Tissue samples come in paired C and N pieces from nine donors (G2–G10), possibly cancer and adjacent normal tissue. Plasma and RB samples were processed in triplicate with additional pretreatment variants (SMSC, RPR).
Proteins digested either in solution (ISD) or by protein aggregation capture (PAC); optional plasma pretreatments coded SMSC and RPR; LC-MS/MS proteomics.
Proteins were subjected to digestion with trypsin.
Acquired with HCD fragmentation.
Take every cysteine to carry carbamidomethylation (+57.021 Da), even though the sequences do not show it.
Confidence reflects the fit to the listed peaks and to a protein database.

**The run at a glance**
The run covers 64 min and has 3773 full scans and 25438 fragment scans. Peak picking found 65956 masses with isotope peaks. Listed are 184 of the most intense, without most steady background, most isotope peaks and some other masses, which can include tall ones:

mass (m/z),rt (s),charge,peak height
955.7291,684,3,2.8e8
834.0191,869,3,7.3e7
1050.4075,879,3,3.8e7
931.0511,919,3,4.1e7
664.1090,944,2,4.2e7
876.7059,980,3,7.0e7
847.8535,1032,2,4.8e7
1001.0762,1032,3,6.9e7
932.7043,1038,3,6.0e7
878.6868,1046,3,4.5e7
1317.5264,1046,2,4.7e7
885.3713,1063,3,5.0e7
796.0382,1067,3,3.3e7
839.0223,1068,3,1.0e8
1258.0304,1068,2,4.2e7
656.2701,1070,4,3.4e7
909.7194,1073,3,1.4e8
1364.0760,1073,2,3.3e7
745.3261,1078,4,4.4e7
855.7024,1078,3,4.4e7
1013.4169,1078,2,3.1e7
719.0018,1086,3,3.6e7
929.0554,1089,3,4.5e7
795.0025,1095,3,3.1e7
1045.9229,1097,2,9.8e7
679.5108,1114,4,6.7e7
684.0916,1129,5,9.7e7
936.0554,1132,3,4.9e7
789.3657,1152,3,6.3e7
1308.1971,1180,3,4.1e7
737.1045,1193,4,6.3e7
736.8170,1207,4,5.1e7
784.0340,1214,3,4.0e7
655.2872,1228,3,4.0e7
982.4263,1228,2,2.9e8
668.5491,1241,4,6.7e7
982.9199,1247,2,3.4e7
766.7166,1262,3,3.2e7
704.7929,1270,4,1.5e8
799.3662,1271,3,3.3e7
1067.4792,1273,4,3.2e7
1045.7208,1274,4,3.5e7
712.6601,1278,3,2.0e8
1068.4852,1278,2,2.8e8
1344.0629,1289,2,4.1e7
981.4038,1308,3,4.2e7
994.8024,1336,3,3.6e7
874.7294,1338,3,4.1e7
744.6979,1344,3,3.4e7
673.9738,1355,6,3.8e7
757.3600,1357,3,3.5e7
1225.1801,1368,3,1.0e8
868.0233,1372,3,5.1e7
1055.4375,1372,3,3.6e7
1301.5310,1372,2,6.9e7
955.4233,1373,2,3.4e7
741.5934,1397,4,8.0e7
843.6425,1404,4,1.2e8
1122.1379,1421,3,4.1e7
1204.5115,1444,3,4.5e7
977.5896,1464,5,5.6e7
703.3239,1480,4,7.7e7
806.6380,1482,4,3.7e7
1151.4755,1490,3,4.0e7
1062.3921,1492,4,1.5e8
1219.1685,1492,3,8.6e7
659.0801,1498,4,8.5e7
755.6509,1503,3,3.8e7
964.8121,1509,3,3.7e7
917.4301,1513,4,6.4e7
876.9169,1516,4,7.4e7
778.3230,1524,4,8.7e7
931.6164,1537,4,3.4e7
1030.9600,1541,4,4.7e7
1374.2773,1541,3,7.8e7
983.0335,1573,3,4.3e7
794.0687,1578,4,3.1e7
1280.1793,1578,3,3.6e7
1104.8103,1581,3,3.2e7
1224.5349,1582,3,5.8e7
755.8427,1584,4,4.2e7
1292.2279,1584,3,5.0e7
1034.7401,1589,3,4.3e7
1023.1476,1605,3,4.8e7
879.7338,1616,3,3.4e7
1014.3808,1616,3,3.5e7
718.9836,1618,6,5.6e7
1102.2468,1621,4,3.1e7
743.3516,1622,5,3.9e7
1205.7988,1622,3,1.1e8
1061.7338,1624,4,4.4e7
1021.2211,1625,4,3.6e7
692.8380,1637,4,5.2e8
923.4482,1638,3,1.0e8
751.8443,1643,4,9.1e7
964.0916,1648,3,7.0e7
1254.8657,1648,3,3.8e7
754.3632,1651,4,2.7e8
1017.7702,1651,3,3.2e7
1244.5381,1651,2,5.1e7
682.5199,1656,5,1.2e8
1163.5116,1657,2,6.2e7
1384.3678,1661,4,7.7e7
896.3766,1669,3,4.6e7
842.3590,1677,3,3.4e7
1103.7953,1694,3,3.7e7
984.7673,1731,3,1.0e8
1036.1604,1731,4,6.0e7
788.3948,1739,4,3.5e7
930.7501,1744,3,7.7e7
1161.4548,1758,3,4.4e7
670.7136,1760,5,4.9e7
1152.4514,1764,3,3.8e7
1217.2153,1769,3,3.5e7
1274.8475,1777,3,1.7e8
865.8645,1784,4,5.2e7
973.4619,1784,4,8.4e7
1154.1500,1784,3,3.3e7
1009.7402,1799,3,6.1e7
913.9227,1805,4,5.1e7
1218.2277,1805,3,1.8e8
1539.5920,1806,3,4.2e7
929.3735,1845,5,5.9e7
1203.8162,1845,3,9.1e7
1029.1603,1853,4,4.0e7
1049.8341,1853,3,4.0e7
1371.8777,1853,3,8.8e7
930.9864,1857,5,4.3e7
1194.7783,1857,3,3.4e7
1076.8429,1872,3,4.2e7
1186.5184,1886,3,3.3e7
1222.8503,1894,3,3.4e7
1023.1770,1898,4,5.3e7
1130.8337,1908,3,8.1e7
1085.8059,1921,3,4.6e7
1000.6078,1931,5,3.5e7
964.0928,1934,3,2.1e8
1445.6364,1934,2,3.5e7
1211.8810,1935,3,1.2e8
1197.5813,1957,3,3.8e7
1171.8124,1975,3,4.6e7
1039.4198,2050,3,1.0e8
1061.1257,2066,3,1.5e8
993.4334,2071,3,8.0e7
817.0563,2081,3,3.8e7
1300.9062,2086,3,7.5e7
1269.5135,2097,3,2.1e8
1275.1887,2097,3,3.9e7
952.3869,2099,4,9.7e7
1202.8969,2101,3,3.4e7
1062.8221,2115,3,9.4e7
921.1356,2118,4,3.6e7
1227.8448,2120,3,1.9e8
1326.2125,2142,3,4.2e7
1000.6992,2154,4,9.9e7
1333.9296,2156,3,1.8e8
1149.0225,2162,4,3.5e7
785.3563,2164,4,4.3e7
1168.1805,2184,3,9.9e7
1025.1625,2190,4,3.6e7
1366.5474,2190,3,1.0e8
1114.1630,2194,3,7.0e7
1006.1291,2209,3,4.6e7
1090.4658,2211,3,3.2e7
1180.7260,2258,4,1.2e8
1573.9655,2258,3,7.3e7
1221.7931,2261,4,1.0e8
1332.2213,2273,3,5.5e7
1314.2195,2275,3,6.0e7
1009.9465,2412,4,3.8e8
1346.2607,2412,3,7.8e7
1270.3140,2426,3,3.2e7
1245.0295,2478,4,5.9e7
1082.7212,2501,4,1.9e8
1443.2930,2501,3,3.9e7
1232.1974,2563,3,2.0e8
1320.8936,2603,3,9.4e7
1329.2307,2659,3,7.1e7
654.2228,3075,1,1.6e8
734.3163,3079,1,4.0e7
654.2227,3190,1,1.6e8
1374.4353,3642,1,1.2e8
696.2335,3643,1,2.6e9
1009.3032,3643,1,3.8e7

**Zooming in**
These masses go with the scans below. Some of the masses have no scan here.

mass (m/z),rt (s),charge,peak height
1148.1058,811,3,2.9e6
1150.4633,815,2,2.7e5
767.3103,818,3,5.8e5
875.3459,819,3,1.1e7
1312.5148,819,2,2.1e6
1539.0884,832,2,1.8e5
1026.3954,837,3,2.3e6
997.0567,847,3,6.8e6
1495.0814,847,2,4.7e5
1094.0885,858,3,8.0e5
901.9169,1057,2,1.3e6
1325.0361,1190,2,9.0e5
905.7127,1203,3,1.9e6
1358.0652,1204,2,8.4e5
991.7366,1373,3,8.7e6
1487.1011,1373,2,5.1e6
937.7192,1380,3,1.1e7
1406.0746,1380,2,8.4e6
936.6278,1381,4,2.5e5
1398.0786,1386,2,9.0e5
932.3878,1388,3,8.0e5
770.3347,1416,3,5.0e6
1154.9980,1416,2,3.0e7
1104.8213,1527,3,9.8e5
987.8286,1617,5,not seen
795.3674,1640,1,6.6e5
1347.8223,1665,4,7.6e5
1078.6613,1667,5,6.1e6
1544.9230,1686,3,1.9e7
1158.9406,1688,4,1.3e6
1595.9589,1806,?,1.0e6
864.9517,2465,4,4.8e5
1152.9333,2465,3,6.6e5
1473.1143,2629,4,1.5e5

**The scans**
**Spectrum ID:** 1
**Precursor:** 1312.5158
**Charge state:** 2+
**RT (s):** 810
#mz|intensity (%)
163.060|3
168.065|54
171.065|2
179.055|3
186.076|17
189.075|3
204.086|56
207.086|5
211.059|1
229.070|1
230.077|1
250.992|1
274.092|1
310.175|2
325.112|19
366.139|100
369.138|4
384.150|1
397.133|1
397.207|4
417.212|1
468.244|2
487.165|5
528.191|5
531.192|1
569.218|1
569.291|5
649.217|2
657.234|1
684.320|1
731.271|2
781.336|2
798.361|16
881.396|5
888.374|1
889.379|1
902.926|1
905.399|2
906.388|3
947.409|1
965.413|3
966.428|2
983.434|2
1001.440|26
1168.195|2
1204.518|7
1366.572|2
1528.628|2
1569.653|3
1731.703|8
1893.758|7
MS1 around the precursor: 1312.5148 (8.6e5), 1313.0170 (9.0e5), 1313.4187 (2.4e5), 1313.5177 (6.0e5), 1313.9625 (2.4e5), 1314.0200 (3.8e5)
Peak labels:
HexNAc-2H2O oxonium 168.065
HexNAc-H2O oxonium 186.076
HexNAc oxonium 204.086
b2 230.077
y2 310.175
HexHexNAc oxonium 366.139
b4-H2O 384.150
y3 397.207
y4 468.244
Hex2HexNAc oxonium 528.191
y5 569.291
y6 684.320
Y0 798.361
Y1 1001.440
Y2 1204.518
Y3 1366.572
Y4 1528.628
Peptide: N[Glycan:HexNAc5Hex5]DTASYK, probability 0.90

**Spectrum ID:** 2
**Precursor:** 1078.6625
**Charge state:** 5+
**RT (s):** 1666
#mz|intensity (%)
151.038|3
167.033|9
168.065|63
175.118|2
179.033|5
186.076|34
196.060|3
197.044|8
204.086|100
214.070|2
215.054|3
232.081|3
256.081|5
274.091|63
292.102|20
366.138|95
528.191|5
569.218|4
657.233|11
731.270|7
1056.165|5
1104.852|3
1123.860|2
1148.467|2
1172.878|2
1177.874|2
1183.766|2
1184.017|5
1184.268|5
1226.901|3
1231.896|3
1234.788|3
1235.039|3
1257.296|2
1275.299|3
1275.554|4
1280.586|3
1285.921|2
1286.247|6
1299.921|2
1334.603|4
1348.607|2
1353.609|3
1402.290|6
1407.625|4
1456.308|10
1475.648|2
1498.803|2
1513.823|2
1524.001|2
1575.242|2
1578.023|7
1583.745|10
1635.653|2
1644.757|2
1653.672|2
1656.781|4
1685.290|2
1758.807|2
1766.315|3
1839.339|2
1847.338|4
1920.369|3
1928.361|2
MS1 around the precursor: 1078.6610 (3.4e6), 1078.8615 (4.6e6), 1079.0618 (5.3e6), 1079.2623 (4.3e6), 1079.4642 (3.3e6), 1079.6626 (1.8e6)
Peak labels: nothing assigned
Peptide: no reliable match

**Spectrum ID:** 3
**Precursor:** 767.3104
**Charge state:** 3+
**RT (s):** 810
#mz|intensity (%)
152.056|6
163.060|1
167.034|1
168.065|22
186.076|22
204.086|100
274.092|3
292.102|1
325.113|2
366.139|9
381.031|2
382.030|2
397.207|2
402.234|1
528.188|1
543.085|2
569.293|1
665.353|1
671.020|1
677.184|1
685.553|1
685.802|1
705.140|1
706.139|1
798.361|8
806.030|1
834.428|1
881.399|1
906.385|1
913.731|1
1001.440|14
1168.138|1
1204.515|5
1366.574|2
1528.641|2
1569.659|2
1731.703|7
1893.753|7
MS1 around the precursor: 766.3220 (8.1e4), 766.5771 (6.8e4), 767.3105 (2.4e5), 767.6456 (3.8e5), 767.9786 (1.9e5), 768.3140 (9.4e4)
Peak labels:
HexNAc-2H2O oxonium 168.065
HexNAc-H2O oxonium 186.076
HexNAc oxonium 204.086
HexHexNAc oxonium 366.139
y3 397.207
Hex2HexNAc oxonium 528.188
y5 569.293
Y0 798.361
Y1 1001.440
Y2 1204.515
Y3 1366.574
Y4 1528.641
Peptide: NDTASYK with an N-glycan of about 1502 Da, composition not settled, probability 0.90

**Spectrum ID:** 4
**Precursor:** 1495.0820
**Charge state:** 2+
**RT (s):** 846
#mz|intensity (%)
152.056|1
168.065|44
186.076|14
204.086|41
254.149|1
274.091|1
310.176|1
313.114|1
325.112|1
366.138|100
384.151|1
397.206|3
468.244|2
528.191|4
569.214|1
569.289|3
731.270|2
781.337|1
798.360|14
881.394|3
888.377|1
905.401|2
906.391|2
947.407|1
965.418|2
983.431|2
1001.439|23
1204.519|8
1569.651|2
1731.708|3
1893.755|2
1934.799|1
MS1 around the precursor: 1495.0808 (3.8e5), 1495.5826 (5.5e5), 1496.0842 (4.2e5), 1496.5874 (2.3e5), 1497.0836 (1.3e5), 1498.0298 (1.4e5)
Peak labels:
HexNAc-2H2O oxonium 168.065
HexNAc-H2O oxonium 186.076
HexNAc oxonium 204.086
y2 310.176
b3-H2O 313.114
HexHexNAc oxonium 366.138
b4-H2O 384.151
y3 397.206
y4 468.244
Hex2HexNAc oxonium 528.191
y5 569.289
Y0 798.360
Y1 1001.439
Y2 1204.519
Peptide: N[Glycan:HexNAc6Hex6]DTASYK, probability 0.90

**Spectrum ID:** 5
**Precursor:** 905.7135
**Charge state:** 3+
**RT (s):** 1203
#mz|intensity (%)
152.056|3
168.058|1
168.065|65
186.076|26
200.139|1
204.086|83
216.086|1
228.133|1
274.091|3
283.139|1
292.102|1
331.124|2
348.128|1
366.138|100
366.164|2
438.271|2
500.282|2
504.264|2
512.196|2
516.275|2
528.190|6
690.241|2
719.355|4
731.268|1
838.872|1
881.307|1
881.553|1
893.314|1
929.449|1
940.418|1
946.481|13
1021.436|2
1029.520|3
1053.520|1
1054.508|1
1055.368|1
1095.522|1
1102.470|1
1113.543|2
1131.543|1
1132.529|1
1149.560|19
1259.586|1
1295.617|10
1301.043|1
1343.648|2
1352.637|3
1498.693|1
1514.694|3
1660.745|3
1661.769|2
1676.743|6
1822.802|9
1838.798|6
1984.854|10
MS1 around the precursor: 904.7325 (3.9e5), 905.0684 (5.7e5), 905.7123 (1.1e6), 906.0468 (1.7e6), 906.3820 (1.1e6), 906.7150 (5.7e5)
Peak labels:
HexNAc-2H2O oxonium 168.065
HexNAc-H2O oxonium 186.076
a2 200.139
HexNAc oxonium 204.086
b2 228.133
int SQD 331.124
HexHexNAc oxonium 366.138
y4 504.264
HexHexNAcFuc oxonium 512.196
Hex2HexNAc oxonium 528.190
y6 719.355
Y4++ 838.872
Y0 946.481
Y1 1149.560
Y1+Fuc 1295.617
Y2 1352.637
Y2+Fuc 1498.693
Y3 1514.694
Y4 1676.743
Y5 1838.798
Peptide: NISQDLEK with an N-glycan of about 1769 Da, composition not settled, probability 0.90

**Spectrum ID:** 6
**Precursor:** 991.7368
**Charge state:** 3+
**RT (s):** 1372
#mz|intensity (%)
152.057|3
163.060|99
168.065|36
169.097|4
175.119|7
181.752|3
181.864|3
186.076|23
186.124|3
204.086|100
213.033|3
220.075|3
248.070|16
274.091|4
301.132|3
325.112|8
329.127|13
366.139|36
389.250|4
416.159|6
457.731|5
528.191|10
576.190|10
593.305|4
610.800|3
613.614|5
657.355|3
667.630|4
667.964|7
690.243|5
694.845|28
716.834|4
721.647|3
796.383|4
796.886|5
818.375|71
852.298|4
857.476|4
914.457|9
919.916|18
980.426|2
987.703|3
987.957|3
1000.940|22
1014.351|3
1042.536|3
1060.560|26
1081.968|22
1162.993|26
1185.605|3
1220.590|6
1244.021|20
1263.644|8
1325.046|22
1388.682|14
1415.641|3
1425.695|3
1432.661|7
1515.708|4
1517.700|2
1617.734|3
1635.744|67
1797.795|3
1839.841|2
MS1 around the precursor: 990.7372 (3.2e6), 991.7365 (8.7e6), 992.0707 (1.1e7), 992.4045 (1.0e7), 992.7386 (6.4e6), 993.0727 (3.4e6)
Peak labels:
HexNAc-2H2O oxonium 168.065
int PA 169.097
y1 175.119
HexNAc-H2O oxonium 186.076
y3-H2O++ 186.124
HexNAc oxonium 204.086
a2 220.075
b2 248.070
int CPA 329.127
HexHexNAc oxonium 366.139
y3 389.250
b4 416.159
Hex2HexNAc oxonium 528.191
b5 576.190
y11++ 593.305
Y2+++ 613.614
Y3+++ 667.630
Y3+++ isotope 667.964
Y0++ 716.834
Y4+++ 721.647
Y1++ 818.375
y8 857.476
Y2++ 919.916
Y3++ 1000.940
Y4++ 1081.968
Y5++ 1162.993
y11 1185.605
Y0 1432.661
Y1 1635.744
Peptide: SCPACPGSNITIR plus an N-glycan near 1541 Da; its composition is open, probability 0.90

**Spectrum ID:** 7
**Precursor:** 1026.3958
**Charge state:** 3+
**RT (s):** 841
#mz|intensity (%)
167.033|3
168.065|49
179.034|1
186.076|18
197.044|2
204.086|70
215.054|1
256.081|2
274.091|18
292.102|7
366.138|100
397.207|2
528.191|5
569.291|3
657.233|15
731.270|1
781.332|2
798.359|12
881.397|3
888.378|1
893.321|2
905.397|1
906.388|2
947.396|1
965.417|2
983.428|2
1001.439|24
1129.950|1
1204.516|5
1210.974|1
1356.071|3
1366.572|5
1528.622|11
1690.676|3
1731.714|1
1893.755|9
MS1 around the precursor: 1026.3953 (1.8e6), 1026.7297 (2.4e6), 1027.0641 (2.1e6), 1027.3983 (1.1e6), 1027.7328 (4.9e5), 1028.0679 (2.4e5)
Peak labels:
HexNAc-2H2O oxonium 168.065
HexNAc-H2O oxonium 186.076
HexNAc oxonium 204.086
NeuAc-H2O oxonium 274.091
NeuAc oxonium 292.102
HexHexNAc oxonium 366.138
y3 397.207
Hex2HexNAc oxonium 528.191
y5 569.291
HexHexNAcNeuAc oxonium 657.233
Y0 798.359
Y1 1001.439
Y2 1204.516
Y3 1366.572
Y4 1528.622
Y5 1690.676
Peptide: N[Glycan:HexNAc5Hex6NeuAc1]DTASYK, probability 0.90

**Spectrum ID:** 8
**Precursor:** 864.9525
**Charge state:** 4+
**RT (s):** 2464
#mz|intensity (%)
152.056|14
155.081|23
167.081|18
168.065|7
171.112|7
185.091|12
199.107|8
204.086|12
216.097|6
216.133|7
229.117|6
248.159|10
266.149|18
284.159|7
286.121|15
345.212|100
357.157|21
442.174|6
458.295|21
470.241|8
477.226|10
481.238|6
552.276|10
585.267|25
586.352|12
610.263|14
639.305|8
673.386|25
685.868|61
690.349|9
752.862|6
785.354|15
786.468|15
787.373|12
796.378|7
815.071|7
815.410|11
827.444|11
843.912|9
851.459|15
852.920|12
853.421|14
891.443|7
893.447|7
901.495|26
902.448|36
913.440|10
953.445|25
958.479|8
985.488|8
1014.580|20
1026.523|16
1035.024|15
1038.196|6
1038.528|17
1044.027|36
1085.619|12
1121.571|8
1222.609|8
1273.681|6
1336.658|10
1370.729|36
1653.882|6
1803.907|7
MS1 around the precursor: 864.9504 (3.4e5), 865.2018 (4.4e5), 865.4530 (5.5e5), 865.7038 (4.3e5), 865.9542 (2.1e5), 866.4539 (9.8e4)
Peak labels:
int PG 155.081
int PS-H2O 167.081
int PT-CO 171.112
int PS 185.091
int PT 199.107
b3 216.097
int SK 216.133
int LD 229.117
y2 248.159
int PAP 266.149
int VPS 284.159
int PGM 286.121
y3 345.212
int PGMA 357.157
int PPSC 442.174
y4 458.295
int PGMAL 470.241
b10++ 477.226
int PGPTGA 481.238
int PGMALD 585.267
y5 586.352
int PPSCPA 610.263
y6 673.386
y13++ 685.868
b17++ 752.862
b8 785.354
y7 786.468
b18-H2O++ 787.373
b18++ 796.378
y16++ 827.444
b19-H2O++ 843.912
b19++ 852.920
b19++ isotope 853.421
b20-H2O++ 893.447
y8 901.495
b20++ 902.448
b10 953.445
b22-H2O++ 985.488
y9 1014.580
b23-H2O++ 1035.024
b23++ 1044.027
y10 1085.619
y12 1273.681
y13 1370.729
y16 1653.882
b20 1803.907
Peptide: AGSKPPSCPAPGPTGAASIVPSVPGMALDLSQIPTK, probability 0.99

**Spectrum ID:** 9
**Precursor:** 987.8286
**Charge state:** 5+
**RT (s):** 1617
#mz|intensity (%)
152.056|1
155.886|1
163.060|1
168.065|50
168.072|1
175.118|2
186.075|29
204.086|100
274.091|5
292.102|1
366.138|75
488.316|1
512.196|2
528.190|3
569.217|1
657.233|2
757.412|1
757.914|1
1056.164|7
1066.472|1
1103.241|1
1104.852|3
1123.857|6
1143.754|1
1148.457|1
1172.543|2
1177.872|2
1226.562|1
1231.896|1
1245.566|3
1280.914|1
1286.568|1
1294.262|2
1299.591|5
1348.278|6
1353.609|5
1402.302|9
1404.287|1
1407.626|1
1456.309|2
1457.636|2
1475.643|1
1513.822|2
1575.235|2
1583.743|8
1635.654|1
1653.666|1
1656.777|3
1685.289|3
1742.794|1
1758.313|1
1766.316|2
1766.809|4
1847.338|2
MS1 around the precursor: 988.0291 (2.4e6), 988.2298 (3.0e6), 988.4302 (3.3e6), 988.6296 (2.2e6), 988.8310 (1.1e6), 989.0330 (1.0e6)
Peak labels: nothing assigned
Peptide: unidentified

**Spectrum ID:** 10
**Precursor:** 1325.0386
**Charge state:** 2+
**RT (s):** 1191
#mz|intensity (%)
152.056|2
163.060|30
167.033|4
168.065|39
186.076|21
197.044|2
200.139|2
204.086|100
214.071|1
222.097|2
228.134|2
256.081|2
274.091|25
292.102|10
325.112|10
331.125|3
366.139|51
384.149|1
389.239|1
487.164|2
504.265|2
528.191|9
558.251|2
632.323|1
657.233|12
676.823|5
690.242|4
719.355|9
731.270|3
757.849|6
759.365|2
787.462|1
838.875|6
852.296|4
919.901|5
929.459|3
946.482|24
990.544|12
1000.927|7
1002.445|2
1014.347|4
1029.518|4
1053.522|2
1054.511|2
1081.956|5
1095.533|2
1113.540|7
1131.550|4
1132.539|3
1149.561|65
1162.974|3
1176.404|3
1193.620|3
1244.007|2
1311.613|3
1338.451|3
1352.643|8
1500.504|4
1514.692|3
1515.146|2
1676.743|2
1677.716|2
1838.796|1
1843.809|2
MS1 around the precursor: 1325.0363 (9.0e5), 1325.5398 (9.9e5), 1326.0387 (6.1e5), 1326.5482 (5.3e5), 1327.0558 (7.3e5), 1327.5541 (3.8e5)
Peak labels:
HexNAc-2H2O oxonium 168.065
HexNAc-H2O oxonium 186.076
a2 200.139
HexNAc oxonium 204.086
b2 228.134
int SQD 331.125
HexHexNAc oxonium 366.139
y3 389.239
y4 504.265
Hex2HexNAc oxonium 528.191
b5 558.251
y5 632.323
Y2++ 676.823
y6 719.355
Y3++ 757.849
Y4++ 838.875
Y5++ 919.901
Y0 946.482
Y1 1149.561
Y2 1352.643
Y3 1514.692
Y4 1676.743
Y5 1838.796
Peptide: NISQDLEK with an N-glycan of about 1703 Da, composition not settled, probability 0.90

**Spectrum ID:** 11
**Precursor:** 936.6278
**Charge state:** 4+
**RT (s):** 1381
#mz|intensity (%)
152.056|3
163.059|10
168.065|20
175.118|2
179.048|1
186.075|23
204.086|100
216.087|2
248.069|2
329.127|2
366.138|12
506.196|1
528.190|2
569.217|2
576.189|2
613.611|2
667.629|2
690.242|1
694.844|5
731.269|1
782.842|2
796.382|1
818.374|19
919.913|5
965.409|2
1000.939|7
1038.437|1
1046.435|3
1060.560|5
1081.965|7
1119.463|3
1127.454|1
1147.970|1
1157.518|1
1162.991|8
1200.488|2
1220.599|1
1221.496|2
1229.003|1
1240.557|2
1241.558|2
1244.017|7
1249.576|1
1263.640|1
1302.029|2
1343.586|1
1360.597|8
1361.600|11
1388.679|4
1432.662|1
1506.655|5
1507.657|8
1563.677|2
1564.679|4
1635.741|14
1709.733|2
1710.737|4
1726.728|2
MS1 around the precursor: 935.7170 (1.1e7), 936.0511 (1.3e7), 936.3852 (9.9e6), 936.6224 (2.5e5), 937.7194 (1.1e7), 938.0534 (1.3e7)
Peak labels:
HexNAc-2H2O oxonium 168.065
y1 175.118
HexNAc-H2O oxonium 186.075
HexNAc oxonium 204.086
b2 248.069
int CPA 329.127
HexHexNAc oxonium 366.138
Hex2HexNAc oxonium 528.190
b5 576.189
Y2+++ 613.611
Y3+++ 667.629
Y1++ 818.374
Y2++ 919.913
Y3++ 1000.939
Y4++ 1081.965
b11-H2O 1127.454
Y5++ 1162.991
b12-H2O 1240.557
b12-H2O isotope 1241.558
Y0 1432.662
Y1 1635.741
Peptide: SCPACPGSNITIR carrying about 2310 Da of N-glycan of unsettled composition, taking the precursor as the M+1 isotope peak, probability 0.90

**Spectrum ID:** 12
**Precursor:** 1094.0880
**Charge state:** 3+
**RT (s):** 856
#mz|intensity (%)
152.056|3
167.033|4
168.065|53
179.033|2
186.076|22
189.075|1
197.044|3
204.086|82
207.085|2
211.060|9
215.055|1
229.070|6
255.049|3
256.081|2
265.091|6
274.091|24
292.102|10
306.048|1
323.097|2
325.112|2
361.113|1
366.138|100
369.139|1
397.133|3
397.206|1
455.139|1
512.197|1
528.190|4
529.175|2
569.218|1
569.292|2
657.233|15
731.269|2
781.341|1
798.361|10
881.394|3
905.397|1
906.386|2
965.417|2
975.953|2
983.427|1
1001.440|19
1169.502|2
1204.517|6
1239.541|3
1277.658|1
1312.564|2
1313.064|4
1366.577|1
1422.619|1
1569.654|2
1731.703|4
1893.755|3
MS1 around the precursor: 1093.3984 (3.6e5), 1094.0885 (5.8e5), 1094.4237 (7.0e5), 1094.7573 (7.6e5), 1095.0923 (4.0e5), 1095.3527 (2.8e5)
Peak labels:
HexNAc-2H2O oxonium 168.065
HexNAc-H2O oxonium 186.076
HexNAc oxonium 204.086
NeuAc-H2O oxonium 274.091
NeuAc oxonium 292.102
HexHexNAc oxonium 366.138
y3 397.206
Hex2HexNAc oxonium 528.190
y5 569.292
HexHexNAcNeuAc oxonium 657.233
Y0 798.361
Y1 1001.440
Y2 1204.517
Y3 1366.577
Peptide: NDTASYK with an N-glycan of about 2482 Da, composition not settled, probability 0.90

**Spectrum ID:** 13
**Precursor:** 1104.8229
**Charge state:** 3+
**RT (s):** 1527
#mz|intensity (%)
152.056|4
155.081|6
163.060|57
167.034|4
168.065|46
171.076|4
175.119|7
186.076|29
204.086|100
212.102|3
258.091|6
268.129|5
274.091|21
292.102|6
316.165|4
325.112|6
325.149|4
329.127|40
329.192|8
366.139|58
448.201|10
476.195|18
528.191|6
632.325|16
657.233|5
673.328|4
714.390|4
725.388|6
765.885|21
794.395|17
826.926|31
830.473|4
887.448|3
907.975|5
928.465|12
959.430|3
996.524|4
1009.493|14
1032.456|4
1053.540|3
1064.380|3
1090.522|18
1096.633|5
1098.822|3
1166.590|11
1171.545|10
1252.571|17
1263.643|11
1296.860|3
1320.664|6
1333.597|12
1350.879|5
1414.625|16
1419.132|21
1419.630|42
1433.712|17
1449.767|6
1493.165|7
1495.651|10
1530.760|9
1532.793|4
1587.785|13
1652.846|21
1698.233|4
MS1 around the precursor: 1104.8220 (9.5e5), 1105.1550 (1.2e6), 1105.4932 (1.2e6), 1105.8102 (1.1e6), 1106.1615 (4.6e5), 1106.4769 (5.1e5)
Peak labels:
y1 175.119
b2 258.091
int GPP[Oxidation] 268.129
int PAF 316.165
int GPP[Oxidation]G 325.149
b3 329.127
a4 448.201
b4 476.195
y14++ 632.325
y7 714.390
y17++ 765.885
y18++ 794.395
y20++ 887.448
y11 996.524
y12 1053.540
precursor-H2O+++ 1098.822
y13 1166.590
y14 1263.643
y15 1320.664
y29++ 1419.132
y29++ isotope 1419.630
y16 1433.712
y17 1530.760
y18 1587.785
Peptide: CPAFPNSCTCTQDSVGPP[Oxidation]GPP[Oxidation]GPAGGP[Oxidation]GAKGP[Oxidation]R, probability 0.20 / CPAFPNSCTCTQDSVGPP[Oxidation]GPP[Oxidation]GP[Oxidation]AGGP[Oxidation]GAKGPR, probability 0.20

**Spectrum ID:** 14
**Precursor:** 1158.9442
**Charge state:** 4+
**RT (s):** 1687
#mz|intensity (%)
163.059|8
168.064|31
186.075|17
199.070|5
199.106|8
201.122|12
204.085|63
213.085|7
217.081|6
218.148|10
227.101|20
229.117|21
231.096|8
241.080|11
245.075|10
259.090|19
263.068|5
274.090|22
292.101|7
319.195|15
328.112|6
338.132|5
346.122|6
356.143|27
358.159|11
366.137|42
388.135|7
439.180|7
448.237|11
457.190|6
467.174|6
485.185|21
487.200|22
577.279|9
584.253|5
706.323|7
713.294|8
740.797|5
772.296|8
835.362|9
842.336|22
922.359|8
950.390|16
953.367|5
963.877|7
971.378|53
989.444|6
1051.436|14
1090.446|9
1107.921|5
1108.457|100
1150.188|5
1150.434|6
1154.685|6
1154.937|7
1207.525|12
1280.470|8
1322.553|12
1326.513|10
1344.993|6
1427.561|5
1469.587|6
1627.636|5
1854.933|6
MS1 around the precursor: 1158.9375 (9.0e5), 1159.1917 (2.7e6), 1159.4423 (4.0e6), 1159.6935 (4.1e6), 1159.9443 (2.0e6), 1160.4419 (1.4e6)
Peak labels:
int DT-H2O 199.070
int EP-CO 199.106
a2 201.122
int ET-H2O 213.085
int DT 217.081
y2 218.148
int EP 227.101
b2 229.117
int ET 231.096
int EE-H2O 241.080
int ED 245.075
int EE 259.090
int M[Oxidation]D 263.068
y3 319.195
int EDT-H2O 328.112
int EEP-H2O 338.132
int EDT 346.122
int EEP 356.143
b3 358.159
int EEE 388.135
y4 448.237
int PEET 457.190
int EEEP 485.185
b4 487.200
y5 577.279
b5 584.253
y6 706.323
b6 713.294
y7 835.362
b7 842.336
y8 950.390
b8-H2O 953.367
b8 971.378
y9 1051.436
y10-H2O 1090.446
y19++ 1107.921
y10 1108.457
precursor-NH3++++ 1154.685
precursor-NH3++++ isotope 1154.937
y11 1207.525
y22++ 1280.470
y12 1322.553
b11 1326.513
y23++ 1344.993
b12 1427.561
y13 1469.587
b14 1627.636
Peptide: VEEEPEEEPEETAEDTTEDTEQDEDEEM[Oxidation]DVGTDEEEETAK, probability 0.99

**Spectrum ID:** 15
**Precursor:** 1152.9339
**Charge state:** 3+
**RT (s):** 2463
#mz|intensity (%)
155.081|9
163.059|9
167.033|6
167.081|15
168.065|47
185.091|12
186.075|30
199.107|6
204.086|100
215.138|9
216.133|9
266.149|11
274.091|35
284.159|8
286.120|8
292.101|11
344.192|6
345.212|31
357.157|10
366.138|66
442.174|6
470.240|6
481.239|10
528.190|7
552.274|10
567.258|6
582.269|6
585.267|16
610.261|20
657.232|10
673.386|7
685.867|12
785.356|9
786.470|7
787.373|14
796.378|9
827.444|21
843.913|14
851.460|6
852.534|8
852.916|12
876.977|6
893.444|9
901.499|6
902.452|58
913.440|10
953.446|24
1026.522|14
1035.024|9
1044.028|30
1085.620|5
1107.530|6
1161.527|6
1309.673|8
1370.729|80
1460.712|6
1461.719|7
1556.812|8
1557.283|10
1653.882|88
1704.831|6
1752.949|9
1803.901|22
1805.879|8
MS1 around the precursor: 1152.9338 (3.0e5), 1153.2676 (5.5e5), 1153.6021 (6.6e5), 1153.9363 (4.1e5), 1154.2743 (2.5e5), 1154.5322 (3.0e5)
Same neutral mass as scan 8, in a different charge state and at about the same time. The peaks in common include scan 8's y6, y7, y8, y10, y13, y13++, y16 and y16++.
Peak labels:
int PG 155.081
int PS-H2O 167.081
int PS 185.091
int PT 199.107
int SK 216.133
int PAP 266.149
int VPS 284.159
int PGM 286.120
b4 344.192
y3 345.212
int PGMA 357.157
int PPSC 442.174
int PGMAL 470.240
int PGPTGA 481.239
int PGMALD 585.267
int PPSCPA 610.261
y6 673.386
y13++ 685.867
b8 785.356
y7 786.470
b18-H2O++ 787.373
b18++ 796.378
y16++ 827.444
b19-H2O++ 843.913
b19++ 852.916
y17++ 876.977
b20-H2O++ 893.444
y8 901.499
b20++ 902.452
b10 953.446
b23-H2O++ 1035.024
b23++ 1044.028
y10 1085.620
b12 1107.530
y13 1370.729
y15 1556.812
y32++ 1557.283
y16 1653.882
b19 1704.831
y17 1752.949
b20 1803.901
Peptide: AGSKPPSCPAPGPTGAASIVPSVPGMALDLSQIPTK, probability 0.90

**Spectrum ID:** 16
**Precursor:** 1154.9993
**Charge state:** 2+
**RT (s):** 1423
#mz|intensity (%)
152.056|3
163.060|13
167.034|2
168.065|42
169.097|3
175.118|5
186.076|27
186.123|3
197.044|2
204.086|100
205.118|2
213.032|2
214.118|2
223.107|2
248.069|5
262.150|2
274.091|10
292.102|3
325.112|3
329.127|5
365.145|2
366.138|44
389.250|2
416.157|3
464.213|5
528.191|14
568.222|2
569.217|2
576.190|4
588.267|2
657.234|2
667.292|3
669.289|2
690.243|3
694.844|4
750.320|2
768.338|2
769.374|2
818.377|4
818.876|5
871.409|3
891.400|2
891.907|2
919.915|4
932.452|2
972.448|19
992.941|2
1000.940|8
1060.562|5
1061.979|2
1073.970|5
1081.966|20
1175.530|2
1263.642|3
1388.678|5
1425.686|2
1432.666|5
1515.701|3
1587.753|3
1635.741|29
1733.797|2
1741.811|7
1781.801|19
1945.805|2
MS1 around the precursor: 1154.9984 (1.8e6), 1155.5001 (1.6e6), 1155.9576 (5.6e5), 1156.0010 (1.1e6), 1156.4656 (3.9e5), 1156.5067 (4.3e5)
Peak labels:
HexNAc-2H2O oxonium 168.065
int PA 169.097
y1 175.118
HexNAc-H2O oxonium 186.076
HexNAc oxonium 204.086
b2 248.069
int CPA 329.127
HexHexNAc oxonium 366.138
y3 389.250
b4 416.157
Hex2HexNAc oxonium 528.191
b5 576.190
Y1++ 818.377
Y1++ isotope 818.876
Y1+Fuc++ 891.400
Y1+Fuc++ isotope 891.907
Y2++ 919.915
Y2+Fuc++ 992.941
Y3++ 1000.940
Y4++ 1081.966
Y0 1432.666
Y1 1635.741
Y1+Fuc 1781.801
Peptide: SCPACPGSNITIR with an N-glycan of about 876 Da, composition not settled, probability 0.90

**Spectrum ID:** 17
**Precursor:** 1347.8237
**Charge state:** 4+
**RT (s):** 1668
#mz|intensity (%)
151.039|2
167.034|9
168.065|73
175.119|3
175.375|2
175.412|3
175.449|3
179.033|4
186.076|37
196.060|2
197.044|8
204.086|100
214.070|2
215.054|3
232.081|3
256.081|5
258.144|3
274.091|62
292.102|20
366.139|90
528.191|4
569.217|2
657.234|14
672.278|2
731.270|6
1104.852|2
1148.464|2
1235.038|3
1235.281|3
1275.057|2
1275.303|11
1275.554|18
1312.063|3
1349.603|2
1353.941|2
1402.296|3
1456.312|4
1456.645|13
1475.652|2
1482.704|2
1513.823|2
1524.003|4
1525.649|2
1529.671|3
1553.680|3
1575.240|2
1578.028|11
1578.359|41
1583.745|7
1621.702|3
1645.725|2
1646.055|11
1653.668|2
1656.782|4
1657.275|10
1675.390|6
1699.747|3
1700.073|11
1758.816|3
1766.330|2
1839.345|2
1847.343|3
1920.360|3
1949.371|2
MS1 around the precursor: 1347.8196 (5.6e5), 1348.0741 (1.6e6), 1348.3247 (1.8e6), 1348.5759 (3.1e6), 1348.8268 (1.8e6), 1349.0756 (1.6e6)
Peak labels: nothing assigned
Peptide: none found

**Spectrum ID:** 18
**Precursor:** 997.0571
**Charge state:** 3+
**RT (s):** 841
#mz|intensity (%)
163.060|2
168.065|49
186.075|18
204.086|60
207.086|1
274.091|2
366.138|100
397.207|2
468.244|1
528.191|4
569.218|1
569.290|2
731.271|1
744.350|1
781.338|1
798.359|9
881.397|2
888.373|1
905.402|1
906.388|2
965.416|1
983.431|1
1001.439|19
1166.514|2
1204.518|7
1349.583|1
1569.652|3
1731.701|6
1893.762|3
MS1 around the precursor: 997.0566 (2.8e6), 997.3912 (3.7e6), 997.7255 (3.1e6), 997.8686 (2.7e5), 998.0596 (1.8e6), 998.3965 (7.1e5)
Peak labels:
HexNAc-2H2O oxonium 168.065
HexNAc-H2O oxonium 186.075
HexNAc oxonium 204.086
HexHexNAc oxonium 366.138
y3 397.207
y4 468.244
Hex2HexNAc oxonium 528.191
y5 569.290
Y0 798.359
Y1 1001.439
Y2 1204.518
Peptide: N[Glycan:HexNAc6Hex6]DTASYK, probability 0.90

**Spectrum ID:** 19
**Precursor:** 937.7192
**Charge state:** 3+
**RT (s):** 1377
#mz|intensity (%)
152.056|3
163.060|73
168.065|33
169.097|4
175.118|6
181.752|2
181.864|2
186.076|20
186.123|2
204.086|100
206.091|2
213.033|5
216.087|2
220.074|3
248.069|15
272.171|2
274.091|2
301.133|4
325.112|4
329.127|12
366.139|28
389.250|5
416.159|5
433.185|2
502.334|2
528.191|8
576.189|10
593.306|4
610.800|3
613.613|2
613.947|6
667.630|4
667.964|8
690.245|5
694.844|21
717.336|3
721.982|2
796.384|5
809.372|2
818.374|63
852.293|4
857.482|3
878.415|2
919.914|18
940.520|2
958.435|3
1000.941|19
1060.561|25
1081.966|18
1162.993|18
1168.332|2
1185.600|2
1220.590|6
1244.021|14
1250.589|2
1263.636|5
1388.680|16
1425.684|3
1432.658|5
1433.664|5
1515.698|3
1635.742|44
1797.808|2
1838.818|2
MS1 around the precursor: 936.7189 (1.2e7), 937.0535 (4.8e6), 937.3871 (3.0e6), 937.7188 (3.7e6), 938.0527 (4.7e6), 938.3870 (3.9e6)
Peak labels:
HexNAc-2H2O oxonium 168.065
int PA 169.097
y1 175.118
HexNAc-H2O oxonium 186.076
y3-H2O++ 186.123
HexNAc oxonium 204.086
a2 220.074
b2 248.069
int CPA 329.127
HexHexNAc oxonium 366.139
y3 389.250
b4 416.159
y4 502.334
Hex2HexNAc oxonium 528.191
b5 576.189
y11++ 593.306
Y2+++ 613.613
Y3+++ 667.630
Y3+++ isotope 667.964
Y1++ 818.374
y8 857.482
Y2++ 919.914
Y3++ 1000.941
Y4++ 1081.966
Y5++ 1162.993
y11 1185.600
Y0 1432.658
Y0 isotope 1433.664
Y1 1635.742
Y2 1838.818
Peptide: SCPACPGSN[Glycan:HexNAc2Hex6]ITIR, probability 0.90

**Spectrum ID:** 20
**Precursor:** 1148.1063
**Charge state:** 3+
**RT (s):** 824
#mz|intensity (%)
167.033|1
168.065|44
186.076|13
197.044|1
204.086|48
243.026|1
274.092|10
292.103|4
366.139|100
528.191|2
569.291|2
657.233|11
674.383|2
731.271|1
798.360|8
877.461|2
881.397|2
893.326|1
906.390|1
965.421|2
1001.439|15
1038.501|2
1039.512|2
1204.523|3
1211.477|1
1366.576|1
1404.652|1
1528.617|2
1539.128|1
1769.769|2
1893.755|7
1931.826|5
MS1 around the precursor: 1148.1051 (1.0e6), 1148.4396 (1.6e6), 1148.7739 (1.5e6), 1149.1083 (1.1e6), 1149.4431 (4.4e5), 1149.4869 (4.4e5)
Peak labels: nothing assigned
Peptide: unassigned

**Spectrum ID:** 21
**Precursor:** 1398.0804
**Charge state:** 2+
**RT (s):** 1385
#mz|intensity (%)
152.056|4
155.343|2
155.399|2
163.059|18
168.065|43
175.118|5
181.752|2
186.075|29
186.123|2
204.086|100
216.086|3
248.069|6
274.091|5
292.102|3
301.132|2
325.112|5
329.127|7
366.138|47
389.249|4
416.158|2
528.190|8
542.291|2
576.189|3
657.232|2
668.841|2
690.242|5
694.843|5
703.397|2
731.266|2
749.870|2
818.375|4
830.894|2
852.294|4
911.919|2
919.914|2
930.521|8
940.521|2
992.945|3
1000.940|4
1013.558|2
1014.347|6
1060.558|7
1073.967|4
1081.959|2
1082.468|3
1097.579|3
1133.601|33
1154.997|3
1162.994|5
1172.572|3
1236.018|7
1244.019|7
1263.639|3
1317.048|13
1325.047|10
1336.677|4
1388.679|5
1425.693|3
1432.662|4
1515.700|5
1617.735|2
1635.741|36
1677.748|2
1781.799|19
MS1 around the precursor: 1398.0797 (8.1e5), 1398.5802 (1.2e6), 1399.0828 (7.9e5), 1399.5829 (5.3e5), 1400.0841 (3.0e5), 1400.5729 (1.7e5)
Peak labels:
HexNAc-2H2O oxonium 168.065
y1 175.118
HexNAc-H2O oxonium 186.075
HexNAc oxonium 204.086
b2 248.069
int CPA 329.127
HexHexNAc oxonium 366.138
y3 389.249
b4 416.158
Hex2HexNAc oxonium 528.190
b5 576.189
Y1++ 818.375
Y2++ 919.914
Y2+Fuc++ 992.945
Y3++ 1000.940
Y4++ 1081.959
Y4++ isotope 1082.468
Y5++ 1162.994
Y0 1432.662
Y1 1635.741
Y1+Fuc 1781.799
Peptide: SCPACPGSNITIR plus an N-glycan near 1362 Da; its composition is open, probability 0.90

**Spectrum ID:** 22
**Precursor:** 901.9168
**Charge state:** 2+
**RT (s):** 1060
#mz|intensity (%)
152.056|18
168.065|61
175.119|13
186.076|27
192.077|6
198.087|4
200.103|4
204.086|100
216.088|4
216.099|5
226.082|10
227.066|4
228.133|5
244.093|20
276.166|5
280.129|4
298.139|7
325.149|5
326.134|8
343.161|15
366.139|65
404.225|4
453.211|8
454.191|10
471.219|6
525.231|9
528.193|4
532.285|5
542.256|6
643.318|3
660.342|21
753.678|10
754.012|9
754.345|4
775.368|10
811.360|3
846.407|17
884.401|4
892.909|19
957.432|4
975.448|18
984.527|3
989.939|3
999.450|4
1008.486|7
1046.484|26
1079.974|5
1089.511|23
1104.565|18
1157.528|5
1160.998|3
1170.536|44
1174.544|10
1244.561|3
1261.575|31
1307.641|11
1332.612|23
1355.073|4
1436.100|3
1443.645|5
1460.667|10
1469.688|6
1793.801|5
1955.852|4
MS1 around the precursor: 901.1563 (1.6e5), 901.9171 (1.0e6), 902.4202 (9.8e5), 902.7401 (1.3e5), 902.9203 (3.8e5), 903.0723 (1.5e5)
Peak labels:
y1 175.119
int QA 200.103
a2 216.099
b2-H2O 226.082
b2-NH3 227.066
int VQ 228.133
b2 244.093
y2 276.166
b3-H2O 325.149
b3-NH3 326.134
b3 343.161
y3 404.225
b4-H2O 453.211
b4-NH3 454.191
b4 471.219
b5-NH3 525.231
y4 532.285
b5 542.256
y5-NH3 643.318
y5 660.342
y6 775.368
b8-NH3 811.360
y7 846.407
precursor-H2O++ 892.909
b9 957.432
y8 975.448
y9 1046.484
y10-NH3 1157.528
y10 1174.544
y11 1261.575
y12 1332.612
y13-NH3 1443.645
y13 1460.667
Peptide: QDVQASQAEADQQQTR, probability 0.99

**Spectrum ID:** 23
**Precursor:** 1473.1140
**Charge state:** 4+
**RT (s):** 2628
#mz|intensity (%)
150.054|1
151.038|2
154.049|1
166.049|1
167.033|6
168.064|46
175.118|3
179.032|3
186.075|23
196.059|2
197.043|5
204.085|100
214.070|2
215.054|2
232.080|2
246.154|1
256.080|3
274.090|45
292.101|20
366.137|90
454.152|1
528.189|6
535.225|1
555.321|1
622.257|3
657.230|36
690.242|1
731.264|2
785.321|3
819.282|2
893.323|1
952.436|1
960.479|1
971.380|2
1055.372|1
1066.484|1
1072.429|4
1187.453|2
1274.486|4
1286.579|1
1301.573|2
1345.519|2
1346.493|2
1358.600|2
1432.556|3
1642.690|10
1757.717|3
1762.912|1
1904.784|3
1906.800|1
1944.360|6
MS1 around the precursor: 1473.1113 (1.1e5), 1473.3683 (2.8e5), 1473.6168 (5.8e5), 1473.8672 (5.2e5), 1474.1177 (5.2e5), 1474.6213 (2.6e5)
Peak labels: nothing assigned
Peptide: no reliable match

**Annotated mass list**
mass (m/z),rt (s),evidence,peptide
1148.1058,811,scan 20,not assigned
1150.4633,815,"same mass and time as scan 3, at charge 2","NDTASYK, glycosylated (about 1502 Da of glycan, composition uncertain)"
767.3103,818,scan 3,NDTASYK carrying about 1502 Da of N-glycan of unsettled composition
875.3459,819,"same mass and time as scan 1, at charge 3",N[Glycan:HexNAc5Hex5]DTASYK
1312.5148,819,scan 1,N[Glycan:HexNAc5Hex5]DTASYK
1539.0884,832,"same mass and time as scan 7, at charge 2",N[Glycan:HexNAc5Hex6NeuAc1]DTASYK
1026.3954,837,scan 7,N[Glycan:HexNAc5Hex6NeuAc1]DTASYK
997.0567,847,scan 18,N[Glycan:HexNAc6Hex6]DTASYK
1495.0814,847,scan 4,N[Glycan:HexNAc6Hex6]DTASYK
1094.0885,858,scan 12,NDTASYK plus an N-glycan near 2482 Da; its composition is open
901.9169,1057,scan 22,QDVQASQAEADQQQTR
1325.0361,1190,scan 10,NISQDLEK plus an N-glycan near 1703 Da; its composition is open
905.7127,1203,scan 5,NISQDLEK plus an N-glycan near 1769 Da; its composition is open
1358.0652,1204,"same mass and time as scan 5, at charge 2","NISQDLEK with an N-glycan of about 1769 Da, composition not settled"
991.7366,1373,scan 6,"SCPACPGSNITIR, glycosylated (about 1541 Da of glycan, composition uncertain)"
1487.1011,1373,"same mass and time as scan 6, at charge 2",SCPACPGSNITIR plus an N-glycan near 1541 Da; its composition is open
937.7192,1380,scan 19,SCPACPGSN[Glycan:HexNAc2Hex6]ITIR
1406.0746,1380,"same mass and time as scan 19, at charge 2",SCPACPGSN[Glycan:HexNAc2Hex6]ITIR
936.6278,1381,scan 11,"SCPACPGSNITIR carrying about 2310 Da of N-glycan of unsettled composition, taking the precursor as the M+1 isotope peak"
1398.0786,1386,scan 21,"SCPACPGSNITIR, glycosylated (about 1362 Da of glycan, composition uncertain)"
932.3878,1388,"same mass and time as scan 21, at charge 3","SCPACPGSNITIR, glycosylated (about 1362 Da of glycan, composition uncertain)"
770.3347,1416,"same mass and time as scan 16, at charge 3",SCPACPGSNITIR carrying about 876 Da of N-glycan of unsettled composition
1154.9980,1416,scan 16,"SCPACPGSNITIR with an N-glycan of about 876 Da, composition not settled"
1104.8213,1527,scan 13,CPAFPNSCTCTQDSVGPP[Oxidation]GPP[Oxidation]GPAGGP[Oxidation]GAKGP[Oxidation]R (only a guess)
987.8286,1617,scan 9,not assigned
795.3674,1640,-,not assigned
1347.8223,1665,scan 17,not assigned
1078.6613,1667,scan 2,not assigned
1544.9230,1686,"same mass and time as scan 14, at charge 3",VEEEPEEEPEETAEDTTEDTEQDEDEEM[Oxidation]DVGTDEEEETAK
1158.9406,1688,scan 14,VEEEPEEEPEETAEDTTEDTEQDEDEEM[Oxidation]DVGTDEEEETAK
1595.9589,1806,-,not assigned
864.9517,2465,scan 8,AGSKPPSCPAPGPTGAASIVPSVPGMALDLSQIPTK
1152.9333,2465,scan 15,AGSKPPSCPAPGPTGAASIVPSVPGMALDLSQIPTK
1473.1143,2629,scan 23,not assigned